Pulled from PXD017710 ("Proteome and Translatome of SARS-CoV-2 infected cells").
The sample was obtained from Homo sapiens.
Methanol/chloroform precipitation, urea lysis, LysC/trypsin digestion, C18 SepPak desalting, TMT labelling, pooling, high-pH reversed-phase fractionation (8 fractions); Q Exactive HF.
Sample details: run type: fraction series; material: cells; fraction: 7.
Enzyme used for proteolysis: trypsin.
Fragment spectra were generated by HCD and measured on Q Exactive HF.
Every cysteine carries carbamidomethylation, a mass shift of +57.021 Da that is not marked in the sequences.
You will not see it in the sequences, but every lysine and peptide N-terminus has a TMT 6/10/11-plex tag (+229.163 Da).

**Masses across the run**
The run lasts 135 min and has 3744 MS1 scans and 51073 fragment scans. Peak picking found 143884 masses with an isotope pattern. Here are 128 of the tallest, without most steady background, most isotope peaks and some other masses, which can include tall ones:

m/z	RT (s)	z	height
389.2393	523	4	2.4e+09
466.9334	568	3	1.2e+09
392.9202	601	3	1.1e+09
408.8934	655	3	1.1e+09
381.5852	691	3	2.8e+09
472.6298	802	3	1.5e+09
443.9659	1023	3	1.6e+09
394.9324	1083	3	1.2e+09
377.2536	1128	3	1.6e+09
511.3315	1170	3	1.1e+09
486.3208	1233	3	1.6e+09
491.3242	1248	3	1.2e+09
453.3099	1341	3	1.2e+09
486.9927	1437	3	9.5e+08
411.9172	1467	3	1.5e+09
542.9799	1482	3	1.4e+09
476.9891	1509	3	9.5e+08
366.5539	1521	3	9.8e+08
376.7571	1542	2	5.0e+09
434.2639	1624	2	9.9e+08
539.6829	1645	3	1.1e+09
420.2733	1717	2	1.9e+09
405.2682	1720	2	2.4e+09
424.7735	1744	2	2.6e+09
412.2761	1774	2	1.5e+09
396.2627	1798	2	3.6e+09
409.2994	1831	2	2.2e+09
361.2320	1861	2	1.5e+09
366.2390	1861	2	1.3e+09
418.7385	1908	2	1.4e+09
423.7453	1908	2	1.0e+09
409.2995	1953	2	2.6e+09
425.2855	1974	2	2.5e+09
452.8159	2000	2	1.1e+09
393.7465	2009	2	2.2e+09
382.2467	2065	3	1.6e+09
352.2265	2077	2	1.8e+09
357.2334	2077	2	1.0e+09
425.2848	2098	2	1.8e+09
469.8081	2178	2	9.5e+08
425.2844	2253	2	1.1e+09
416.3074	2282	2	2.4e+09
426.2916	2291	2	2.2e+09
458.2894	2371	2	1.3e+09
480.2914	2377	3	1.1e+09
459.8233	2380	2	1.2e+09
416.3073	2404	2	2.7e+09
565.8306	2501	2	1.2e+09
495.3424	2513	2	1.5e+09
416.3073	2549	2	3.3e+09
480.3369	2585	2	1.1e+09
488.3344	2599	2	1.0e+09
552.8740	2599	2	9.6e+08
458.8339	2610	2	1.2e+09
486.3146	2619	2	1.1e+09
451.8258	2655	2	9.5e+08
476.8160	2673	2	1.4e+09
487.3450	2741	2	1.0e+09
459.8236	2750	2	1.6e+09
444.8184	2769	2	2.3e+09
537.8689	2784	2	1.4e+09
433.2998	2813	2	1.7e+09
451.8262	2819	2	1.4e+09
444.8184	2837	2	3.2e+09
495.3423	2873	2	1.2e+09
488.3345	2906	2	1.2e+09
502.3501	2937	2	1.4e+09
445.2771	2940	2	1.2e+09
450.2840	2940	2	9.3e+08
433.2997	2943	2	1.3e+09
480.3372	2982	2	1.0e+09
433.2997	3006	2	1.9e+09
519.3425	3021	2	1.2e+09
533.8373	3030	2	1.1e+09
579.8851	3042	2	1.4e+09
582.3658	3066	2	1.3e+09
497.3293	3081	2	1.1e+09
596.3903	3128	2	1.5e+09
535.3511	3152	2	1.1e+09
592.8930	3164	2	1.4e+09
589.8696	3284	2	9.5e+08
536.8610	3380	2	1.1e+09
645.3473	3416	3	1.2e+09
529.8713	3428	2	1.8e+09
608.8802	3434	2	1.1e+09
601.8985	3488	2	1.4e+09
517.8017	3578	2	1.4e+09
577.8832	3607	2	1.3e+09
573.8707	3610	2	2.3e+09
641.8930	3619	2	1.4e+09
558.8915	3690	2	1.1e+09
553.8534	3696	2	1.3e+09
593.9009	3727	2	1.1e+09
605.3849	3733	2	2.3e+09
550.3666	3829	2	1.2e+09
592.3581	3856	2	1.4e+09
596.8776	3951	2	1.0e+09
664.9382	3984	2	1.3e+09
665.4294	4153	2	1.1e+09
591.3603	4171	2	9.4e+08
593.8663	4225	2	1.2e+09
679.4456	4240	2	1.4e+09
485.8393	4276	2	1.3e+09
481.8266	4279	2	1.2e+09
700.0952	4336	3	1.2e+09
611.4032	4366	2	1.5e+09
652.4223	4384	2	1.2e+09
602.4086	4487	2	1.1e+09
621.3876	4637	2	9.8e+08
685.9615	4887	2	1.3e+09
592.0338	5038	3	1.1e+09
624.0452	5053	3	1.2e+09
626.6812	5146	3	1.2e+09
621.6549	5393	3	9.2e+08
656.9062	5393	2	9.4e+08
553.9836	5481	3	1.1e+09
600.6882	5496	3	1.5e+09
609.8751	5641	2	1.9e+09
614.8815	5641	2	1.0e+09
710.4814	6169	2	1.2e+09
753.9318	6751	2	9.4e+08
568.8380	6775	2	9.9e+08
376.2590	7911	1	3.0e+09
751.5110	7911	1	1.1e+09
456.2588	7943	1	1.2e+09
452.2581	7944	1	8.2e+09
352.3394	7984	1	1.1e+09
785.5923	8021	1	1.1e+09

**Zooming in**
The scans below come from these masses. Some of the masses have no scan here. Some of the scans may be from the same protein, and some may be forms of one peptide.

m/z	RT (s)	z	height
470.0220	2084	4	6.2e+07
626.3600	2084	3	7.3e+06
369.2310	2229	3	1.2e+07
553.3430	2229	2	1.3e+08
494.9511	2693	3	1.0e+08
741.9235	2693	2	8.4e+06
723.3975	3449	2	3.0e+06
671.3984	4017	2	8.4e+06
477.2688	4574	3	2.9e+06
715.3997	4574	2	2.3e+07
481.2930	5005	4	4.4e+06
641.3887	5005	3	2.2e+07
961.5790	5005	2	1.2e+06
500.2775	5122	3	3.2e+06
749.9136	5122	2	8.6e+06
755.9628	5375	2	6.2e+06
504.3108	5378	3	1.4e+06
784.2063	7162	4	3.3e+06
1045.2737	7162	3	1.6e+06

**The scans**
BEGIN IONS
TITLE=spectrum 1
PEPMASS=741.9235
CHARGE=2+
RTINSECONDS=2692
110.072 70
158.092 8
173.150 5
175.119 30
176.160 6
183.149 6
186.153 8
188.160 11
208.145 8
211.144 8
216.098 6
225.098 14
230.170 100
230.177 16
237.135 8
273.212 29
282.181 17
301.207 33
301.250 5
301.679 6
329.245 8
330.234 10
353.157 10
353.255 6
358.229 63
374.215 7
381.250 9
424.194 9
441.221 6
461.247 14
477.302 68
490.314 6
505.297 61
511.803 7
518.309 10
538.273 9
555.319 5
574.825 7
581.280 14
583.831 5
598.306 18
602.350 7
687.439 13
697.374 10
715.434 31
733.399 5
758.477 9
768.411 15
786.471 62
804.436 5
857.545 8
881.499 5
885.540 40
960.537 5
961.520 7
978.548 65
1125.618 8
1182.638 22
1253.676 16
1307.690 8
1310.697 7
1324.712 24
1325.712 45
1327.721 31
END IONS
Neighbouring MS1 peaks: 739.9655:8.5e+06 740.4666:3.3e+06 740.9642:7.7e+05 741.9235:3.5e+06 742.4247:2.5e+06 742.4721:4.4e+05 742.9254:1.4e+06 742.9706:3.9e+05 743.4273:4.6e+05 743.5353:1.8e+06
Explained peaks:
ion	m/z
whole tag	230.170
imm(H)	110.072
a3+	477.302
y10+	978.548
b2+	358.229
b6+	786.471
b3+	505.297
b7+	885.540
b1+	301.207
b5+	715.434
y1+	175.119
a1+	273.212
y12+	1182.638
y6+	598.306
int. PLA	282.181
y8+	768.411
y6-NH3+	581.280
int. HS	225.098
y5+	461.247
a5+	687.439
int. HSGA	353.157
y7+	697.374
a2+	330.234
int. PLAVH	518.309
a6+	758.477
int. PLAV	381.250
int. PL	211.144
y11+	1125.618
y1-NH3+	158.092
a7+	857.545
int. VH	237.135
b4+	602.350
y10-NH3+	961.520
y4+	374.215
b8++	511.803
b10-H2O++	574.825
int. SGA	216.098
int. PL-CO	183.149
y10-H2O+	960.537
b10++	583.831
b9++	555.319
y9+	881.499
Rank 1: AGFPLAVHSGAAR (0.99)
Source protein: Peroxisomal trans-2-enoyl-CoA reductase (PECR, Q9BY49)

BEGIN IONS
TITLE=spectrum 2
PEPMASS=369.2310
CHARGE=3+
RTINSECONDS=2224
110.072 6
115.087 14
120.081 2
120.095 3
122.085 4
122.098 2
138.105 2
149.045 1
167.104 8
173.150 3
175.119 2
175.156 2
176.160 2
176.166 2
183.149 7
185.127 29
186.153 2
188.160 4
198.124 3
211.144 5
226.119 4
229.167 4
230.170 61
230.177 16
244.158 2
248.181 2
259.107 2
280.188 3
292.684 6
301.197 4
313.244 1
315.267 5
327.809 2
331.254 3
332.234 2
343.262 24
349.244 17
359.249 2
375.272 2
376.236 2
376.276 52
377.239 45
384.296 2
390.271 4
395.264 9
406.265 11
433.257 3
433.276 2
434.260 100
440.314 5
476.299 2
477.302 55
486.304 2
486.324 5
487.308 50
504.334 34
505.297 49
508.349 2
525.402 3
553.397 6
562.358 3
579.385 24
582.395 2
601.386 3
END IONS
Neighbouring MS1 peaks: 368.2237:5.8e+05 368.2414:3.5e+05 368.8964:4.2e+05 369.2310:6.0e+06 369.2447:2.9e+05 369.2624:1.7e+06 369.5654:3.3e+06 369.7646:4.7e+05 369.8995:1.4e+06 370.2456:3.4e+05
Explained peaks:
ion	m/z
whole tag	230.170
a3+	477.302
y1+	376.276
y3-NH3+	487.308
b3+	505.297
y3+	504.334
y4-NH3++	292.684
y3-H2O+	486.324
int. GPA	226.119
y4++	301.197
y4+	601.386
y3-NH3++	244.158
imm(F)	120.081
y1-NH3+	359.249
Rank 1: AFGPAGK (0.65) / something unlisted (0.35)
Source protein: Sodium-coupled neutral amino acid transporter 5 (SLC38A5, Q8WUX1), if the peptide is right

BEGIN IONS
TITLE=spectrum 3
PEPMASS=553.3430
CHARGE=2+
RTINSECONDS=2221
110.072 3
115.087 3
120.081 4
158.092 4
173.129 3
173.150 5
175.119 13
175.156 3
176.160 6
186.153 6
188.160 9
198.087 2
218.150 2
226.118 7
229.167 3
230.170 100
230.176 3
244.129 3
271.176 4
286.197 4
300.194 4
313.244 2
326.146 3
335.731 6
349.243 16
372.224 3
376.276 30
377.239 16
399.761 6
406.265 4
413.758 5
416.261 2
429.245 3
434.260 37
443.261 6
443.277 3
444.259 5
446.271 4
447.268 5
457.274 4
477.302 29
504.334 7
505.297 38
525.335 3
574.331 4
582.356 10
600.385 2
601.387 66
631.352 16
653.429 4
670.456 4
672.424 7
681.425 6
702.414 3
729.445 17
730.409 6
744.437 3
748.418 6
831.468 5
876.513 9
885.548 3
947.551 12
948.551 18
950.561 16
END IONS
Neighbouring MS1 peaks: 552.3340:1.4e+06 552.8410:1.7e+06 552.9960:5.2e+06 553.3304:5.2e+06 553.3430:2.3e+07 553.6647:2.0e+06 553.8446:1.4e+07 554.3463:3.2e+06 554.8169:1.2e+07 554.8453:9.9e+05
Explained peaks:
ion	m/z
whole tag	230.170
y4+	601.387
b3+	505.297
y1+	376.276
a3+	477.302
y6+	729.445
a1+	349.243
b1+	377.239
y3+	504.334
int. AGP	226.118
b6+	730.409
imm(F)	120.081
a6+	702.414
Rank 1: FAGPAGK (0.30) / AFGPAGK (0.10) / something unlisted (0.60)
The order of two neighbouring residues is in doubt.

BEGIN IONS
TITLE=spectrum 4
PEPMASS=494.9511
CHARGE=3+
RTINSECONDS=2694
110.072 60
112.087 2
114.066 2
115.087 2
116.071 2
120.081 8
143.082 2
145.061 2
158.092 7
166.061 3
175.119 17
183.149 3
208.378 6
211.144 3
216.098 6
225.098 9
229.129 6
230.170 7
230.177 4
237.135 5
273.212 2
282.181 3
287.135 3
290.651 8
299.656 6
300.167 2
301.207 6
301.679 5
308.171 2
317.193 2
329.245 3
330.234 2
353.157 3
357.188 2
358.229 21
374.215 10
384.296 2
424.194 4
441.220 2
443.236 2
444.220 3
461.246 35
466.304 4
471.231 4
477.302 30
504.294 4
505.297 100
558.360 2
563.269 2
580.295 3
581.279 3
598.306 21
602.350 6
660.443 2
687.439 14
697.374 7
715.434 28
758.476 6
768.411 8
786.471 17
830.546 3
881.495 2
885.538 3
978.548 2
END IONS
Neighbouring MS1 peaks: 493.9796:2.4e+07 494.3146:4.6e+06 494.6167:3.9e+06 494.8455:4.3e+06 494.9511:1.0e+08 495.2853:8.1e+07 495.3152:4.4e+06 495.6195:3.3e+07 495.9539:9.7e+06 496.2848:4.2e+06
Same neutral mass as scan 1, in a different charge state and at about the same time. The peaks in common include scan 1's y1+, y4+, y5+, y6+, y7+, y8+, y9+ and y10+.
Explained peaks:
ion	m/z
b3+	505.297
imm(H)	110.072
y5+	461.246
a3+	477.302
b5+	715.434
b2+	358.229
y6+	598.306
y1+	175.119
b6+	786.471
a5+	687.439
y4+	374.215
int. HS	225.098
imm(F)	120.081
y8+	768.411
y6-H2O++	290.651
y7+	697.374
y1-NH3+	158.092
whole tag	230.170
int. SGA	216.098
b4+	602.350
y2-NH3+	229.129
a6+	758.476
y6++	299.656
b1+	301.207
int. VH	237.135
int. HSGA	353.157
y6-NH3+	581.279
int. PL-CO	183.149
y5-NH3+	444.220
int. SGAA	287.135
b7+	885.538
y6-H2O+	580.295
int. PLA	282.181
int. PL	211.144
y10+	978.548
y5-H2O+	443.236
imm(R-NH3)	112.087
int. SG	145.061
y4-NH3+	357.188
a1+	273.212
y9+	881.495
int. AA-CO	115.087
int. AVH	308.171
y3-NH3+	300.167
y3+	317.193
int. AA	143.082
a2+	330.234
Rank 1: AGFPLAVHSGAAR (0.99)
Source protein: Peroxisomal trans-2-enoyl-CoA reductase (PECR, Q9BY49)

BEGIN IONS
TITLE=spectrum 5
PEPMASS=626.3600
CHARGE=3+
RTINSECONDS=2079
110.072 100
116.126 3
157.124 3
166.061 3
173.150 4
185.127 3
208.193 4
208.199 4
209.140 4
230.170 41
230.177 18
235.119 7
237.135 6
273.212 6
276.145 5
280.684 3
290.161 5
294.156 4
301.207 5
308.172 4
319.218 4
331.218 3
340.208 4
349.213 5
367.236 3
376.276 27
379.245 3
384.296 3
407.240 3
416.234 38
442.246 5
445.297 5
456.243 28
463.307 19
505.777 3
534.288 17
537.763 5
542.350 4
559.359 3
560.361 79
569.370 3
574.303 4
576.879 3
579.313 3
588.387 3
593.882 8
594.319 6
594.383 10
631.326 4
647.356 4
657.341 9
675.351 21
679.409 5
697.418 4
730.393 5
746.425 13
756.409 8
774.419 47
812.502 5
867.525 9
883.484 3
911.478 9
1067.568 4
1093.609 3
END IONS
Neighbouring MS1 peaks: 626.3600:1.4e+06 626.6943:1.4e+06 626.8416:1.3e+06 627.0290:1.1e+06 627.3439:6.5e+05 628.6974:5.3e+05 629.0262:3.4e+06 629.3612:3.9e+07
Explained peaks:
ion	m/z
imm(H)	110.072
y3+	560.361
b6+	774.419
whole tag	230.170
b2+	416.234
b7++	456.243
y1+	376.276
b5+	675.351
y2+	463.307
b9++	534.288
a6+	746.425
b5-H2O+	657.341
b7+	911.478
y6+	867.525
b6-H2O+	756.409
int. HP	235.119
a1+	273.212
int. VH	237.135
y2-H2O+	445.297
b1+	301.207
y4-H2O+	679.409
y4++	349.213
y3-H2O+	542.350
int. GIH	308.172
b9+	1067.568
y4+	697.418
b4+	574.303
int. HVG	294.156
a5+	647.356
y4-H2O++	340.208
int. VH-CO	209.140
y3++	280.684
b8++	505.777
int. HVGI	407.240
a7+	883.484
Rank 1: AN(deam)GTTVHVGIHPSK (0.99)
Source protein: Large ribosomal subunit protein uL24 (RPL26, P61254) (or a close relative)

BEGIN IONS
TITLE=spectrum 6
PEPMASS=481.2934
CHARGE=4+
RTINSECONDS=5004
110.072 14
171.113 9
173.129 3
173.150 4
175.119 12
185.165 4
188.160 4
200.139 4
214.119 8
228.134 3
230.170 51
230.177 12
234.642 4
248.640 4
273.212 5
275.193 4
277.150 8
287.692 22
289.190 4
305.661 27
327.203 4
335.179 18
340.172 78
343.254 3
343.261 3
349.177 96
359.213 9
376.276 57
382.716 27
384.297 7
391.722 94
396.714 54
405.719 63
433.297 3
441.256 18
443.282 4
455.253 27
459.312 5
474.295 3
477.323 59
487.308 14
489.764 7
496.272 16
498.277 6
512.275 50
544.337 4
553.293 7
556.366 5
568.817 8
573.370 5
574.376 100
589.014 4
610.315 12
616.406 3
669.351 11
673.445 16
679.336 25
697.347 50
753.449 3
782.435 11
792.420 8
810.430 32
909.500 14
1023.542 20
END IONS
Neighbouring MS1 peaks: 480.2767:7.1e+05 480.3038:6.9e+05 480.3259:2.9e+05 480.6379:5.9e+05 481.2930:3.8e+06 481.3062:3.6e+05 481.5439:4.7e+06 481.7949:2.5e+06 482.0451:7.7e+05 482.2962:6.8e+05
Explained peaks:
ion	m/z
y3+	574.376
b5++	349.177
b5-H2O++	340.172
b6++	405.719
y2+	477.323
y1+	376.276
b6-H2O++	396.714
whole tag	230.170
b5+	697.347
b8++	512.275
b6+	810.430
b4++	305.661
b7++	455.253
b5-H2O+	679.336
y3++	287.692
b8+	1023.542
b2+	496.272
y4+	673.445
imm(H)	110.072
b7+	909.500
b4+	610.315
a5+	669.351
a6+	782.435
b1+	359.213
int. VN	214.119
b3++	277.150
b9++	568.817
b6-H2O+	792.420
b3+	553.293
y2-H2O+	459.312
y3-H2O+	556.366
int. IVN	327.203
b2++	248.640
int. NI-CO	200.139
int. NI	228.134
Rank 1: EHGGSIVNIIVPTK (0.99)
Source protein: Peroxisomal trans-2-enoyl-CoA reductase (PECR, Q9BY49)

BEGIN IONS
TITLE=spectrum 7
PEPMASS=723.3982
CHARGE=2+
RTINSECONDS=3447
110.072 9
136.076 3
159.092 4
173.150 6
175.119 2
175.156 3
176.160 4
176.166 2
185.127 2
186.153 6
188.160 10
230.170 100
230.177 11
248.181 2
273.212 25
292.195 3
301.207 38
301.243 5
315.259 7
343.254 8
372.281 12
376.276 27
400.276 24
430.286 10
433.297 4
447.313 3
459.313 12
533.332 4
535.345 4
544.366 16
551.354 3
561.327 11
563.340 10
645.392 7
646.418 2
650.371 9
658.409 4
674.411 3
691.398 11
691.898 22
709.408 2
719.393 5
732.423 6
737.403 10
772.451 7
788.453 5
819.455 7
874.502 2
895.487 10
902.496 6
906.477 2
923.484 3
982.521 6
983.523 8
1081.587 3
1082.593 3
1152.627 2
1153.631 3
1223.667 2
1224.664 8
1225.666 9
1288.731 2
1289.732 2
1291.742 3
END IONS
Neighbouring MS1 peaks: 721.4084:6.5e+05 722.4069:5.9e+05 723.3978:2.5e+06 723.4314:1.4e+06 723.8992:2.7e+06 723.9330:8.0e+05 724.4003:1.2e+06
Explained peaks:
ion	m/z
whole tag	230.170
b1+	301.207
y1+	376.276
a1+	273.212
b2+	400.276
a2+	372.281
y2-CH4SO+	459.313
parent-CH4SO++	691.398
a6+	895.487
b3+	563.340
b5+	737.403
b4+	650.371
y5-CH4SO+	819.455
y3-CH4SO+	645.392
y6-CH4SO+	982.521
y4-CH4SO+	732.423
b5-H2O+	719.393
a3+	535.345
imm(W)	159.092
y7-CH4SO+ M+1	1082.593
imm(Y)	136.076
y7-CH4SO+	1081.587
b6+	923.484
a5+	709.408
Rank 1: AVYSSWM(ox)K (0.99)
Source protein: Peroxisomal trans-2-enoyl-CoA reductase (PECR, Q9BY49)

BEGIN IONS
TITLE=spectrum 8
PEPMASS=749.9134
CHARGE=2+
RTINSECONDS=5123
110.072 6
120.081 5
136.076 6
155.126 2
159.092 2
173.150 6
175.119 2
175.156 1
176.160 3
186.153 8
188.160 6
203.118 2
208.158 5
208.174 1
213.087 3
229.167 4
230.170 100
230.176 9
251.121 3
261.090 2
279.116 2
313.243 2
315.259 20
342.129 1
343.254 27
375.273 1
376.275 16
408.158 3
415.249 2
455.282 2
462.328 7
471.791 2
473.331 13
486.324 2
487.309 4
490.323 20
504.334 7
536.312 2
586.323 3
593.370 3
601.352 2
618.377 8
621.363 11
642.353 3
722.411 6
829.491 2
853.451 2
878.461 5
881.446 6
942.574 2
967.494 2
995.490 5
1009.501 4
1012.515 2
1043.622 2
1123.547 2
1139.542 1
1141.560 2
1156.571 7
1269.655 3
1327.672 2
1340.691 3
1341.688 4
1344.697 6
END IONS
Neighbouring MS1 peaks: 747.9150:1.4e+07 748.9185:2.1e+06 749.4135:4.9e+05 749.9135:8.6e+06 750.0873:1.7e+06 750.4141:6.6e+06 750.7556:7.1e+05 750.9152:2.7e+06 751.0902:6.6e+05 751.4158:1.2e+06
Explained peaks:
ion	m/z
whole tag	230.170
b1+	343.254
b2+	490.323
a1+	315.259
y1+	376.275
b3+	621.363
y3+	618.377
y7+	1156.571
y2+	504.334
a2+	462.328
b5+	881.446
b6+	995.490
y5+	878.461
imm(F)	120.081
y6+	1009.501
y2-NH3+	487.309
a3+	593.370
int. FME	408.158
y3-NH3+	601.352
a6+	967.494
a5+	853.451
b7+	1123.547
y2-H2O+	486.324
y7-NH3+	1139.542
Rank 1: LFMEMNQK (0.99)
Source protein: Serine/threonine-protein phosphatase 2A 56 kDa regulatory subunit delta isoform (PPP2R5D, Q14738) (or a close relative)

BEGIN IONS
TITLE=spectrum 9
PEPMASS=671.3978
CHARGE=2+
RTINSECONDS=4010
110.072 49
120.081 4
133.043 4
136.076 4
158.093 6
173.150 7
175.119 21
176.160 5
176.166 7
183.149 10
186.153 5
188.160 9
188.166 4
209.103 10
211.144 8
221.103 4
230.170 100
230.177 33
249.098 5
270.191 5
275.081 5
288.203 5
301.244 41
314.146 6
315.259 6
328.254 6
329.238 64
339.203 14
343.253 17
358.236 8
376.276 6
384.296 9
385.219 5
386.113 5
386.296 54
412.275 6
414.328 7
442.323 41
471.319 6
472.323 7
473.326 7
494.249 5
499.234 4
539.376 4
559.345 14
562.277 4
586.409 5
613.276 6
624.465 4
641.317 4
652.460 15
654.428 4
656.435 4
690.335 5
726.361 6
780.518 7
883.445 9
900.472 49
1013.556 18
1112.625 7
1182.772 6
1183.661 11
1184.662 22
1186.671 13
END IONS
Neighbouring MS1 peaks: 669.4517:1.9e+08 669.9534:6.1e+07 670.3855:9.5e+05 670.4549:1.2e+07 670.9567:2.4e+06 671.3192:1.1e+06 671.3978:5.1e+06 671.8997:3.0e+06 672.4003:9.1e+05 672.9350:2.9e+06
Explained peaks:
ion	m/z
whole tag	230.170
b1+	329.238
y7+	900.472
b2+	442.323
a1+	301.244
y1+	175.119
y8+	1013.556
b4+	652.460
int. PIQ	339.203
y7-NH3+	883.445
b5+	780.518
a2+	414.328
y1-NH3+	158.093
int. PIQCN	613.276
int. PIQCNI	726.361
y2+	288.203
y5+	690.335
y3-NH3+	385.219
y2-H2O+	270.191
imm(C(cam))	133.043
y4+	562.277
a4+	624.465
int. PIQC	499.234
b3+	539.376
Rank 1: VIPIQCNIR (0.99)
Source protein: Peroxisomal trans-2-enoyl-CoA reductase (PECR, Q9BY49)

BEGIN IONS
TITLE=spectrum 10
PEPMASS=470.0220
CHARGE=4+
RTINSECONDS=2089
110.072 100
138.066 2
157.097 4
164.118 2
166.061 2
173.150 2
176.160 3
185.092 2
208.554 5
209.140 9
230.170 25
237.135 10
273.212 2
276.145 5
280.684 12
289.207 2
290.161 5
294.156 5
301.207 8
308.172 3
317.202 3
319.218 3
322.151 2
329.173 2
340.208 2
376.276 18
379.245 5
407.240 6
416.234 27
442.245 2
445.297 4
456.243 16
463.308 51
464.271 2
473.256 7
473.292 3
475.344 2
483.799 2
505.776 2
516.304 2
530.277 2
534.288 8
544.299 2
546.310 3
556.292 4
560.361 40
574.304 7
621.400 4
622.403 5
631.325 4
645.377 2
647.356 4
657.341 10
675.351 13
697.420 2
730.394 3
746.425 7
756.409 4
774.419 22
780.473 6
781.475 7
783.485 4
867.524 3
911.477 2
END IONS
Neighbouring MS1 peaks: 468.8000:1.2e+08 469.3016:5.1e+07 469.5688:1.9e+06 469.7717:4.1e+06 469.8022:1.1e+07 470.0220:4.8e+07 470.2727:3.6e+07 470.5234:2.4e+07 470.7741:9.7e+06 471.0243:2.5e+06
Same neutral mass as scan 5, in a different charge state and at about the same time. The peaks in common include that scan's b8++, b9++, y1+, y2+, y3+, y3++, y4+ and y6+.
Explained peaks:
ion	m/z
imm(H)	110.072
y2+	463.308
y3+	560.361
b2+	416.234
whole tag	230.170
b6+	774.419
y1+	376.276
b7++	456.243
b5+	675.351
y3++	280.684
b5-H2O+	657.341
int. VH	237.135
int. VH-CO	209.140
b1+	301.207
b9++	534.288
b4+	574.304
b3+	473.256
a6+	746.425
int. HVGI	407.240
int. HVG	294.156
b6-H2O+	756.409
a5+	647.356
int. VG	157.097
b4-H2O+	556.292
y2-H2O+	445.297
a4+	546.310
int. GIH	308.172
y6+	867.524
y4-H2O++	340.208
int. HPS	322.151
a1+	273.212
b7+	911.477
y4+	697.420
int. PS	185.092
y7++	483.799
b8++	505.776
Rank 1: AN(deam)GTTVHVGIHPSK (0.99)
Source protein: Large ribosomal subunit protein uL24 (RPL26, P61254) (or a close relative)

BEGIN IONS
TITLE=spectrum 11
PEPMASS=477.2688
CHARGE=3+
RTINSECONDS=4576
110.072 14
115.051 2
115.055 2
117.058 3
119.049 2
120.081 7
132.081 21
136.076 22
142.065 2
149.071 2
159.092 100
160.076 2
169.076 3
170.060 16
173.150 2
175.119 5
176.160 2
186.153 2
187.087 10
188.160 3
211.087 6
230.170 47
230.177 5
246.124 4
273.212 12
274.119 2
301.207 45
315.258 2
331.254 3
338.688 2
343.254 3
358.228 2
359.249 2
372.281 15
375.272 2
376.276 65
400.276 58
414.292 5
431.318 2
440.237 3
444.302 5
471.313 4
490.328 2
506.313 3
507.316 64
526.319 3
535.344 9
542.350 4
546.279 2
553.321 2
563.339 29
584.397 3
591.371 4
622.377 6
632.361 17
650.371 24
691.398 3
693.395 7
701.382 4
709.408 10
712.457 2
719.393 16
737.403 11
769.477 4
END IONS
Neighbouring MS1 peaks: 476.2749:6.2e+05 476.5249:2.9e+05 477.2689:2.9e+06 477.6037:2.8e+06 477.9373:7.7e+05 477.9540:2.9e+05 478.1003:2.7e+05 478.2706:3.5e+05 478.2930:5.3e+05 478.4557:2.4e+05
Relative to scan 7, this peptide measures about 16.00 Da lighter. Shared peaks include that scan's b1+, b2+, b3+, b4+, b5+ and y1+.
Explained peaks:
ion	m/z
imm(W)	159.092
y1+	376.276
y2+	507.316
b2+	400.276
whole tag	230.170
b1+	301.207
b3+	563.339
b4+	650.371
imm(Y)	136.076
b4-H2O+	632.361
b5-H2O+	719.393
a2+	372.281
a1+	273.212
b5+	737.403
a5+	709.408
a3+	535.344
y3+	693.395
a4+	622.377
int. SW-CO	246.124
y1-NH3+	359.249
y3-NH3++	338.688
int. SW	274.119
Rank 1: AVYSSWMK (0.99)
Source protein: Peroxisomal trans-2-enoyl-CoA reductase (PECR, Q9BY49)

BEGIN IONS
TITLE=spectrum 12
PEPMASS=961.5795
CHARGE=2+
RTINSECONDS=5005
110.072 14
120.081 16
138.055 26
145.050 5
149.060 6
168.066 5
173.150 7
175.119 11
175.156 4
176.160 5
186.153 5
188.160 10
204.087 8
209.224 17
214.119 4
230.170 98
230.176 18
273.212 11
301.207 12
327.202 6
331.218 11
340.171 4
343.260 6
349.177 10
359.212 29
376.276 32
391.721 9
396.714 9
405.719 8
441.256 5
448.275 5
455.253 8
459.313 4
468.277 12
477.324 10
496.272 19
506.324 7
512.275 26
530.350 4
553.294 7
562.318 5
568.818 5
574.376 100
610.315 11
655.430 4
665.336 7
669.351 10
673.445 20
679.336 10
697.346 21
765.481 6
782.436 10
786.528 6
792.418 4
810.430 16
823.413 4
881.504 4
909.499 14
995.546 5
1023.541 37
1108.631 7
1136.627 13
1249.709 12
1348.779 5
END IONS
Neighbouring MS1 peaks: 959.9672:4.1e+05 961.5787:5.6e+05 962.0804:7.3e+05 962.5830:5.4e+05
Same neutral mass as scan 6, in a different charge state and at about the same time. Recurring here: that scan's b7++, b8+, b8++, b9++, y1+, y2+, y3+ and y4+.
Explained peaks:
ion	m/z
y3+	574.376
whole tag	230.170
b8+	1023.541
y1+	376.276
b1+	359.212
b8++	512.275
b5+	697.346
y4+	673.445
b2+	496.272
b6+	810.430
imm(H)	110.072
b7+	909.499
b9+	1136.627
b10+	1249.709
a2+	468.277
a1+	331.218
b4+	610.315
y2+	477.324
a6+	782.436
b5-H2O+	679.336
a5+	669.351
b7++	455.253
b3+	553.294
a9+	1108.631
y5+	786.528
int. IVN	327.202
b9++	568.818
a8+	995.546
b11+	1348.779
y2-H2O+	459.313
int. VN	214.119
a7+	881.504
b6-H2O+	792.418
y4-H2O+	655.430
Rank 1: EHGGSIVNIIVPTK (0.99)
Source protein: Peroxisomal trans-2-enoyl-CoA reductase (PECR, Q9BY49)

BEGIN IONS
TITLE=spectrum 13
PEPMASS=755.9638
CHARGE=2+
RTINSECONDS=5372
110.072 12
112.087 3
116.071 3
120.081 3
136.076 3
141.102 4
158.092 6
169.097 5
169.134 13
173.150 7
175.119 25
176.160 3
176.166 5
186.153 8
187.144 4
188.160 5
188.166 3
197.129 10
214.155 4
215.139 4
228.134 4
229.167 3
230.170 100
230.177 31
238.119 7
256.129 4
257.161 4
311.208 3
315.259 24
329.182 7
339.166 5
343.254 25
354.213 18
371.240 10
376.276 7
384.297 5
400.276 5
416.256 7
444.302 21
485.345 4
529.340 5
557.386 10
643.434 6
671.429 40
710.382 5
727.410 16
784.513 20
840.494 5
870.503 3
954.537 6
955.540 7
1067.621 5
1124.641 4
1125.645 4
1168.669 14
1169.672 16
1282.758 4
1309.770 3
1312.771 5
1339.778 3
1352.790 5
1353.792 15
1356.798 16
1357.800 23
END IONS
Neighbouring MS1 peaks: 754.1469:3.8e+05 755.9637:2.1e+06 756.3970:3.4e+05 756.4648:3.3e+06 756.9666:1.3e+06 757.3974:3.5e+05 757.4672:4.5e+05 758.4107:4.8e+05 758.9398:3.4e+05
Explained peaks:
ion	m/z
whole tag	230.170
b4+	671.429
b1+	343.254
y1+	175.119
a1+	315.259
b2+	444.302
b5+	784.513
y3-NH3+	354.213
y11+ M+1	1169.672
y7+	727.410
y11+	1168.669
y3+	371.240
b3+	557.386
int. TLN	329.182
y9+ M+1	955.540
int. PAS-H2O	238.119
y9+	954.537
a4+	643.434
y1-NH3+	158.092
y10+	1067.621
y7-NH3+	710.382
y8+	840.494
int. PAS	256.129
y2-NH3+	257.161
imm(R-NH3)	112.087
Rank 1: ITLNLPASTPVR (0.99)
Source protein: Ubiquitin carboxyl-terminal hydrolase 47 (USP47, Q96K76)

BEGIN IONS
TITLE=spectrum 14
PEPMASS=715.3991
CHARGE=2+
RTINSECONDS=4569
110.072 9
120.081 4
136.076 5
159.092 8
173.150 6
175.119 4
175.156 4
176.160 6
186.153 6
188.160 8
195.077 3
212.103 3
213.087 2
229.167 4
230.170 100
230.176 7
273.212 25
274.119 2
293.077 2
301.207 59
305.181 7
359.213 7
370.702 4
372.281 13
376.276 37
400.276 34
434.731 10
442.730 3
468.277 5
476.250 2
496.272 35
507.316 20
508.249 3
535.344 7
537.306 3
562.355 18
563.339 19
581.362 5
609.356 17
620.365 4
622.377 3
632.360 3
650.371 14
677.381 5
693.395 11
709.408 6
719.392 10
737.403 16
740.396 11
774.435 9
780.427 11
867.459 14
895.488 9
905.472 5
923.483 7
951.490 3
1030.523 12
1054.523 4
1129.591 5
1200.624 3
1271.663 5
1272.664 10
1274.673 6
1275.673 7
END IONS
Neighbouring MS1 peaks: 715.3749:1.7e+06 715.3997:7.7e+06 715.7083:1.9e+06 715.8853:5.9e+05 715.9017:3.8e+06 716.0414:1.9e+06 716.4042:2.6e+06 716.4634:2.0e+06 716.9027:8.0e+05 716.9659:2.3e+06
Same neutral mass as scan 11, in a different charge state and at about the same time. Recurring here: scan 11's b1+, b2+, b3+, b4+, b5+, y1+, y2+ and y3+.
Explained peaks:
ion	m/z
whole tag	230.170
b1+	301.207
y1+	376.276
b2+	400.276
a1+	273.212
y2+	507.316
b3+	563.339
b5+	737.403
b4+	650.371
y5+	867.459
a2+	372.281
y6+	1030.523
y3+	693.395
y4+	780.427
b5-H2O+	719.392
a6+	895.488
imm(W)	159.092
b6+	923.483
a3+	535.344
a5+	709.408
y7+	1129.591
imm(Y)	136.076
b6-H2O+	905.472
b7+	1054.523
b4-H2O+	632.360
a4+	622.377
int. SW	274.119
Rank 1: AVYSSWMK (0.99)
Source protein: Peroxisomal trans-2-enoyl-CoA reductase (PECR, Q9BY49)
Probably mixed in: EHIMQM(ox)LQNPDWK/3 at m/z 715.37, with b2+ 496.272, y2+ 562.355, b3+ 609.356, y3+ 677.381, b4+ 740.396, y4+ 774.435

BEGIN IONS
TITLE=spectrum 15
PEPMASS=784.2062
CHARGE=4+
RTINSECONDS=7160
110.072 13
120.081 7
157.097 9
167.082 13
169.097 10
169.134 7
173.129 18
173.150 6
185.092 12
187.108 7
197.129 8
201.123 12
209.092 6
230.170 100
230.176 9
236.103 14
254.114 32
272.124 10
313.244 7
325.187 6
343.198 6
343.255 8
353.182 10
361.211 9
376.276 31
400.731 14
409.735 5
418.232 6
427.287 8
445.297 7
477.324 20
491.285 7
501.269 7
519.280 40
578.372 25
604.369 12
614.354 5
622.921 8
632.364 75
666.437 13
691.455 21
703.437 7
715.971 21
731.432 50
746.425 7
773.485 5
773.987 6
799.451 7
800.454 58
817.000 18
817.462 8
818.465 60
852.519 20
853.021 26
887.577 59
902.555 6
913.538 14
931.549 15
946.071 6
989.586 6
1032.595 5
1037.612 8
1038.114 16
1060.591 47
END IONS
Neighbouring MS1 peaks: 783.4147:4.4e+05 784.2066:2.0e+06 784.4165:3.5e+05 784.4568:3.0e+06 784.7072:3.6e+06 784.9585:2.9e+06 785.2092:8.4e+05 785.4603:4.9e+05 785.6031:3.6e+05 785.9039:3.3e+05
Explained peaks:
ion	m/z
whole tag	230.170
b4+	632.364
b6+	818.465
y6+	887.577
b6-H2O+	800.454
b5+	731.432
b8+	1060.591
b3+	519.280
int. PSS-H2O	254.114
y1+	376.276
y12++ M+1	853.021
y3+	578.372
y9++	715.971
y4+	691.455
y12++	852.519
y2+	477.324
y11++	817.000
int. SL-CO	173.129
y16++ M+1	1038.114
b7+	931.549
b7-H2O+	913.538
y8++	666.437
int. PS-H2O	167.082
a4+	604.369
int. PS	185.092
int. SL	201.123
int. PSS	272.124
int. VS-H2O	169.097
int. PS-CO	157.097
b1+	361.211
y7++	622.921
int. SK-H2O	427.287
int. PV	197.129
y16++	1037.612
int. SK	445.297
a5+	703.437
int. PV-CO	169.134
b3-H2O+	501.269
a3+	491.285
int. VS	187.108
y10++ M+1	773.987
b2+	418.232
y10++	773.485
a8+	1032.595
b4-H2O+	614.354
Rank 1: MGTLVSLEPSSVASDVSKPVLTTK (0.99)
Source protein: Proteasome assembly chaperone 3 (PSMG3, Q9BT73)

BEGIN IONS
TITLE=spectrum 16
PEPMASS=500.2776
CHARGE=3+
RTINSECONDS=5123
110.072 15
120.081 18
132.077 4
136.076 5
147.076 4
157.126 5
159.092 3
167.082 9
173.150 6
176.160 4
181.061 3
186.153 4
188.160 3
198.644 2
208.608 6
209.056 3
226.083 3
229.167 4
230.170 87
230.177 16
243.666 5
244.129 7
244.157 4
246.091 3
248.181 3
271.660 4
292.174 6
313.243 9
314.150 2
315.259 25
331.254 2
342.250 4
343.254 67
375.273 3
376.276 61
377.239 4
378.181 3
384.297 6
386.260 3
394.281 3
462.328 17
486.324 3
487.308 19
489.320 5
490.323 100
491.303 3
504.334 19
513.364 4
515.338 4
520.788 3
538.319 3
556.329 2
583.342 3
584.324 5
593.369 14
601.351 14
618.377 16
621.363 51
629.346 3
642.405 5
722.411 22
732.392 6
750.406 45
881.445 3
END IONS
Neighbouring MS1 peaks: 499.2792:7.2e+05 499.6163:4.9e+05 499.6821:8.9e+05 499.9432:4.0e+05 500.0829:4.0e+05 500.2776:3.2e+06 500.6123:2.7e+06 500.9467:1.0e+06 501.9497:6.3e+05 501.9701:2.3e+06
Same neutral mass as scan 8, in a different charge state and at about the same time. Recurring here: scan 8's b1+, b2+, b3+, b5+, y1+, y2+ and y3+.
Explained peaks:
ion	m/z
b2+	490.323
whole tag	230.170
b1+	343.254
y1+	376.276
b3+	621.363
b4+	750.406
a1+	315.259
a4+	722.411
y2+	504.334
y2-NH3+	487.308
imm(F)	120.081
a2+	462.328
y3+	618.377
y3-NH3+	601.351
a3+	593.369
b4-H2O+	732.392
y2-NH3++	244.157
b5+	881.445
int. MN	246.091
y2-H2O+	486.324
Rank 1: LFMEMNQK (0.99)
Source protein: Serine/threonine-protein phosphatase 2A 56 kDa regulatory subunit delta isoform (PPP2R5D, Q14738) (or a close relative)

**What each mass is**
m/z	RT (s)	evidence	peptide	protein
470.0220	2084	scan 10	AN(deam)GTTVHVGIHPSK	RPL26 (or a close relative)
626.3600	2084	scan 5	AN(deam)GTTVHVGIHPSK	RPL26 (or a close relative)
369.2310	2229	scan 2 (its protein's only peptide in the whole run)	AFGPAGK (uncertain)	SLC38A5, if the peptide is right (rests on one peptide)
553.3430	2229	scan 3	FAGPAGK (only a guess)	-
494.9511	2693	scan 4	AGFPLAVHSGAAR	PECR
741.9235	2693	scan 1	AGFPLAVHSGAAR	PECR
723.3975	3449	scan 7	AVYSSWM(ox)K	PECR
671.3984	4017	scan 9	VIPIQCNIR	PECR
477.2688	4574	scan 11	AVYSSWMK	PECR
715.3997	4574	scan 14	AVYSSWMK	PECR
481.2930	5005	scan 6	EHGGSIVNIIVPTK	PECR
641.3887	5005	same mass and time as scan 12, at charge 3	EHGGSIVNIIVPTK	PECR
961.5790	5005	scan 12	EHGGSIVNIIVPTK	PECR
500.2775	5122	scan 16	LFMEMNQK	PPP2R5D (or a close relative)
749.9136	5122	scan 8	LFMEMNQK	PPP2R5D (or a close relative)
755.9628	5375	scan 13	ITLNLPASTPVR	USP47
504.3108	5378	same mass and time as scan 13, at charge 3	ITLNLPASTPVR	USP47
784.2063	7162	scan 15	MGTLVSLEPSSVASDVSKPVLTTK	PSMG3
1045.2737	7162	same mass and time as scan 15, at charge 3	MGTLVSLEPSSVASDVSKPVLTTK	PSMG3

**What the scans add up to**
- Scans 1, 4, 6, 7, 9, 11, 12 and 14: 4 peptides of Peroxisomal trans-2-enoyl-CoA reductase (PECR, Q9BY49). These scans cover residues 74-82 and 141-175 of its 303 residues.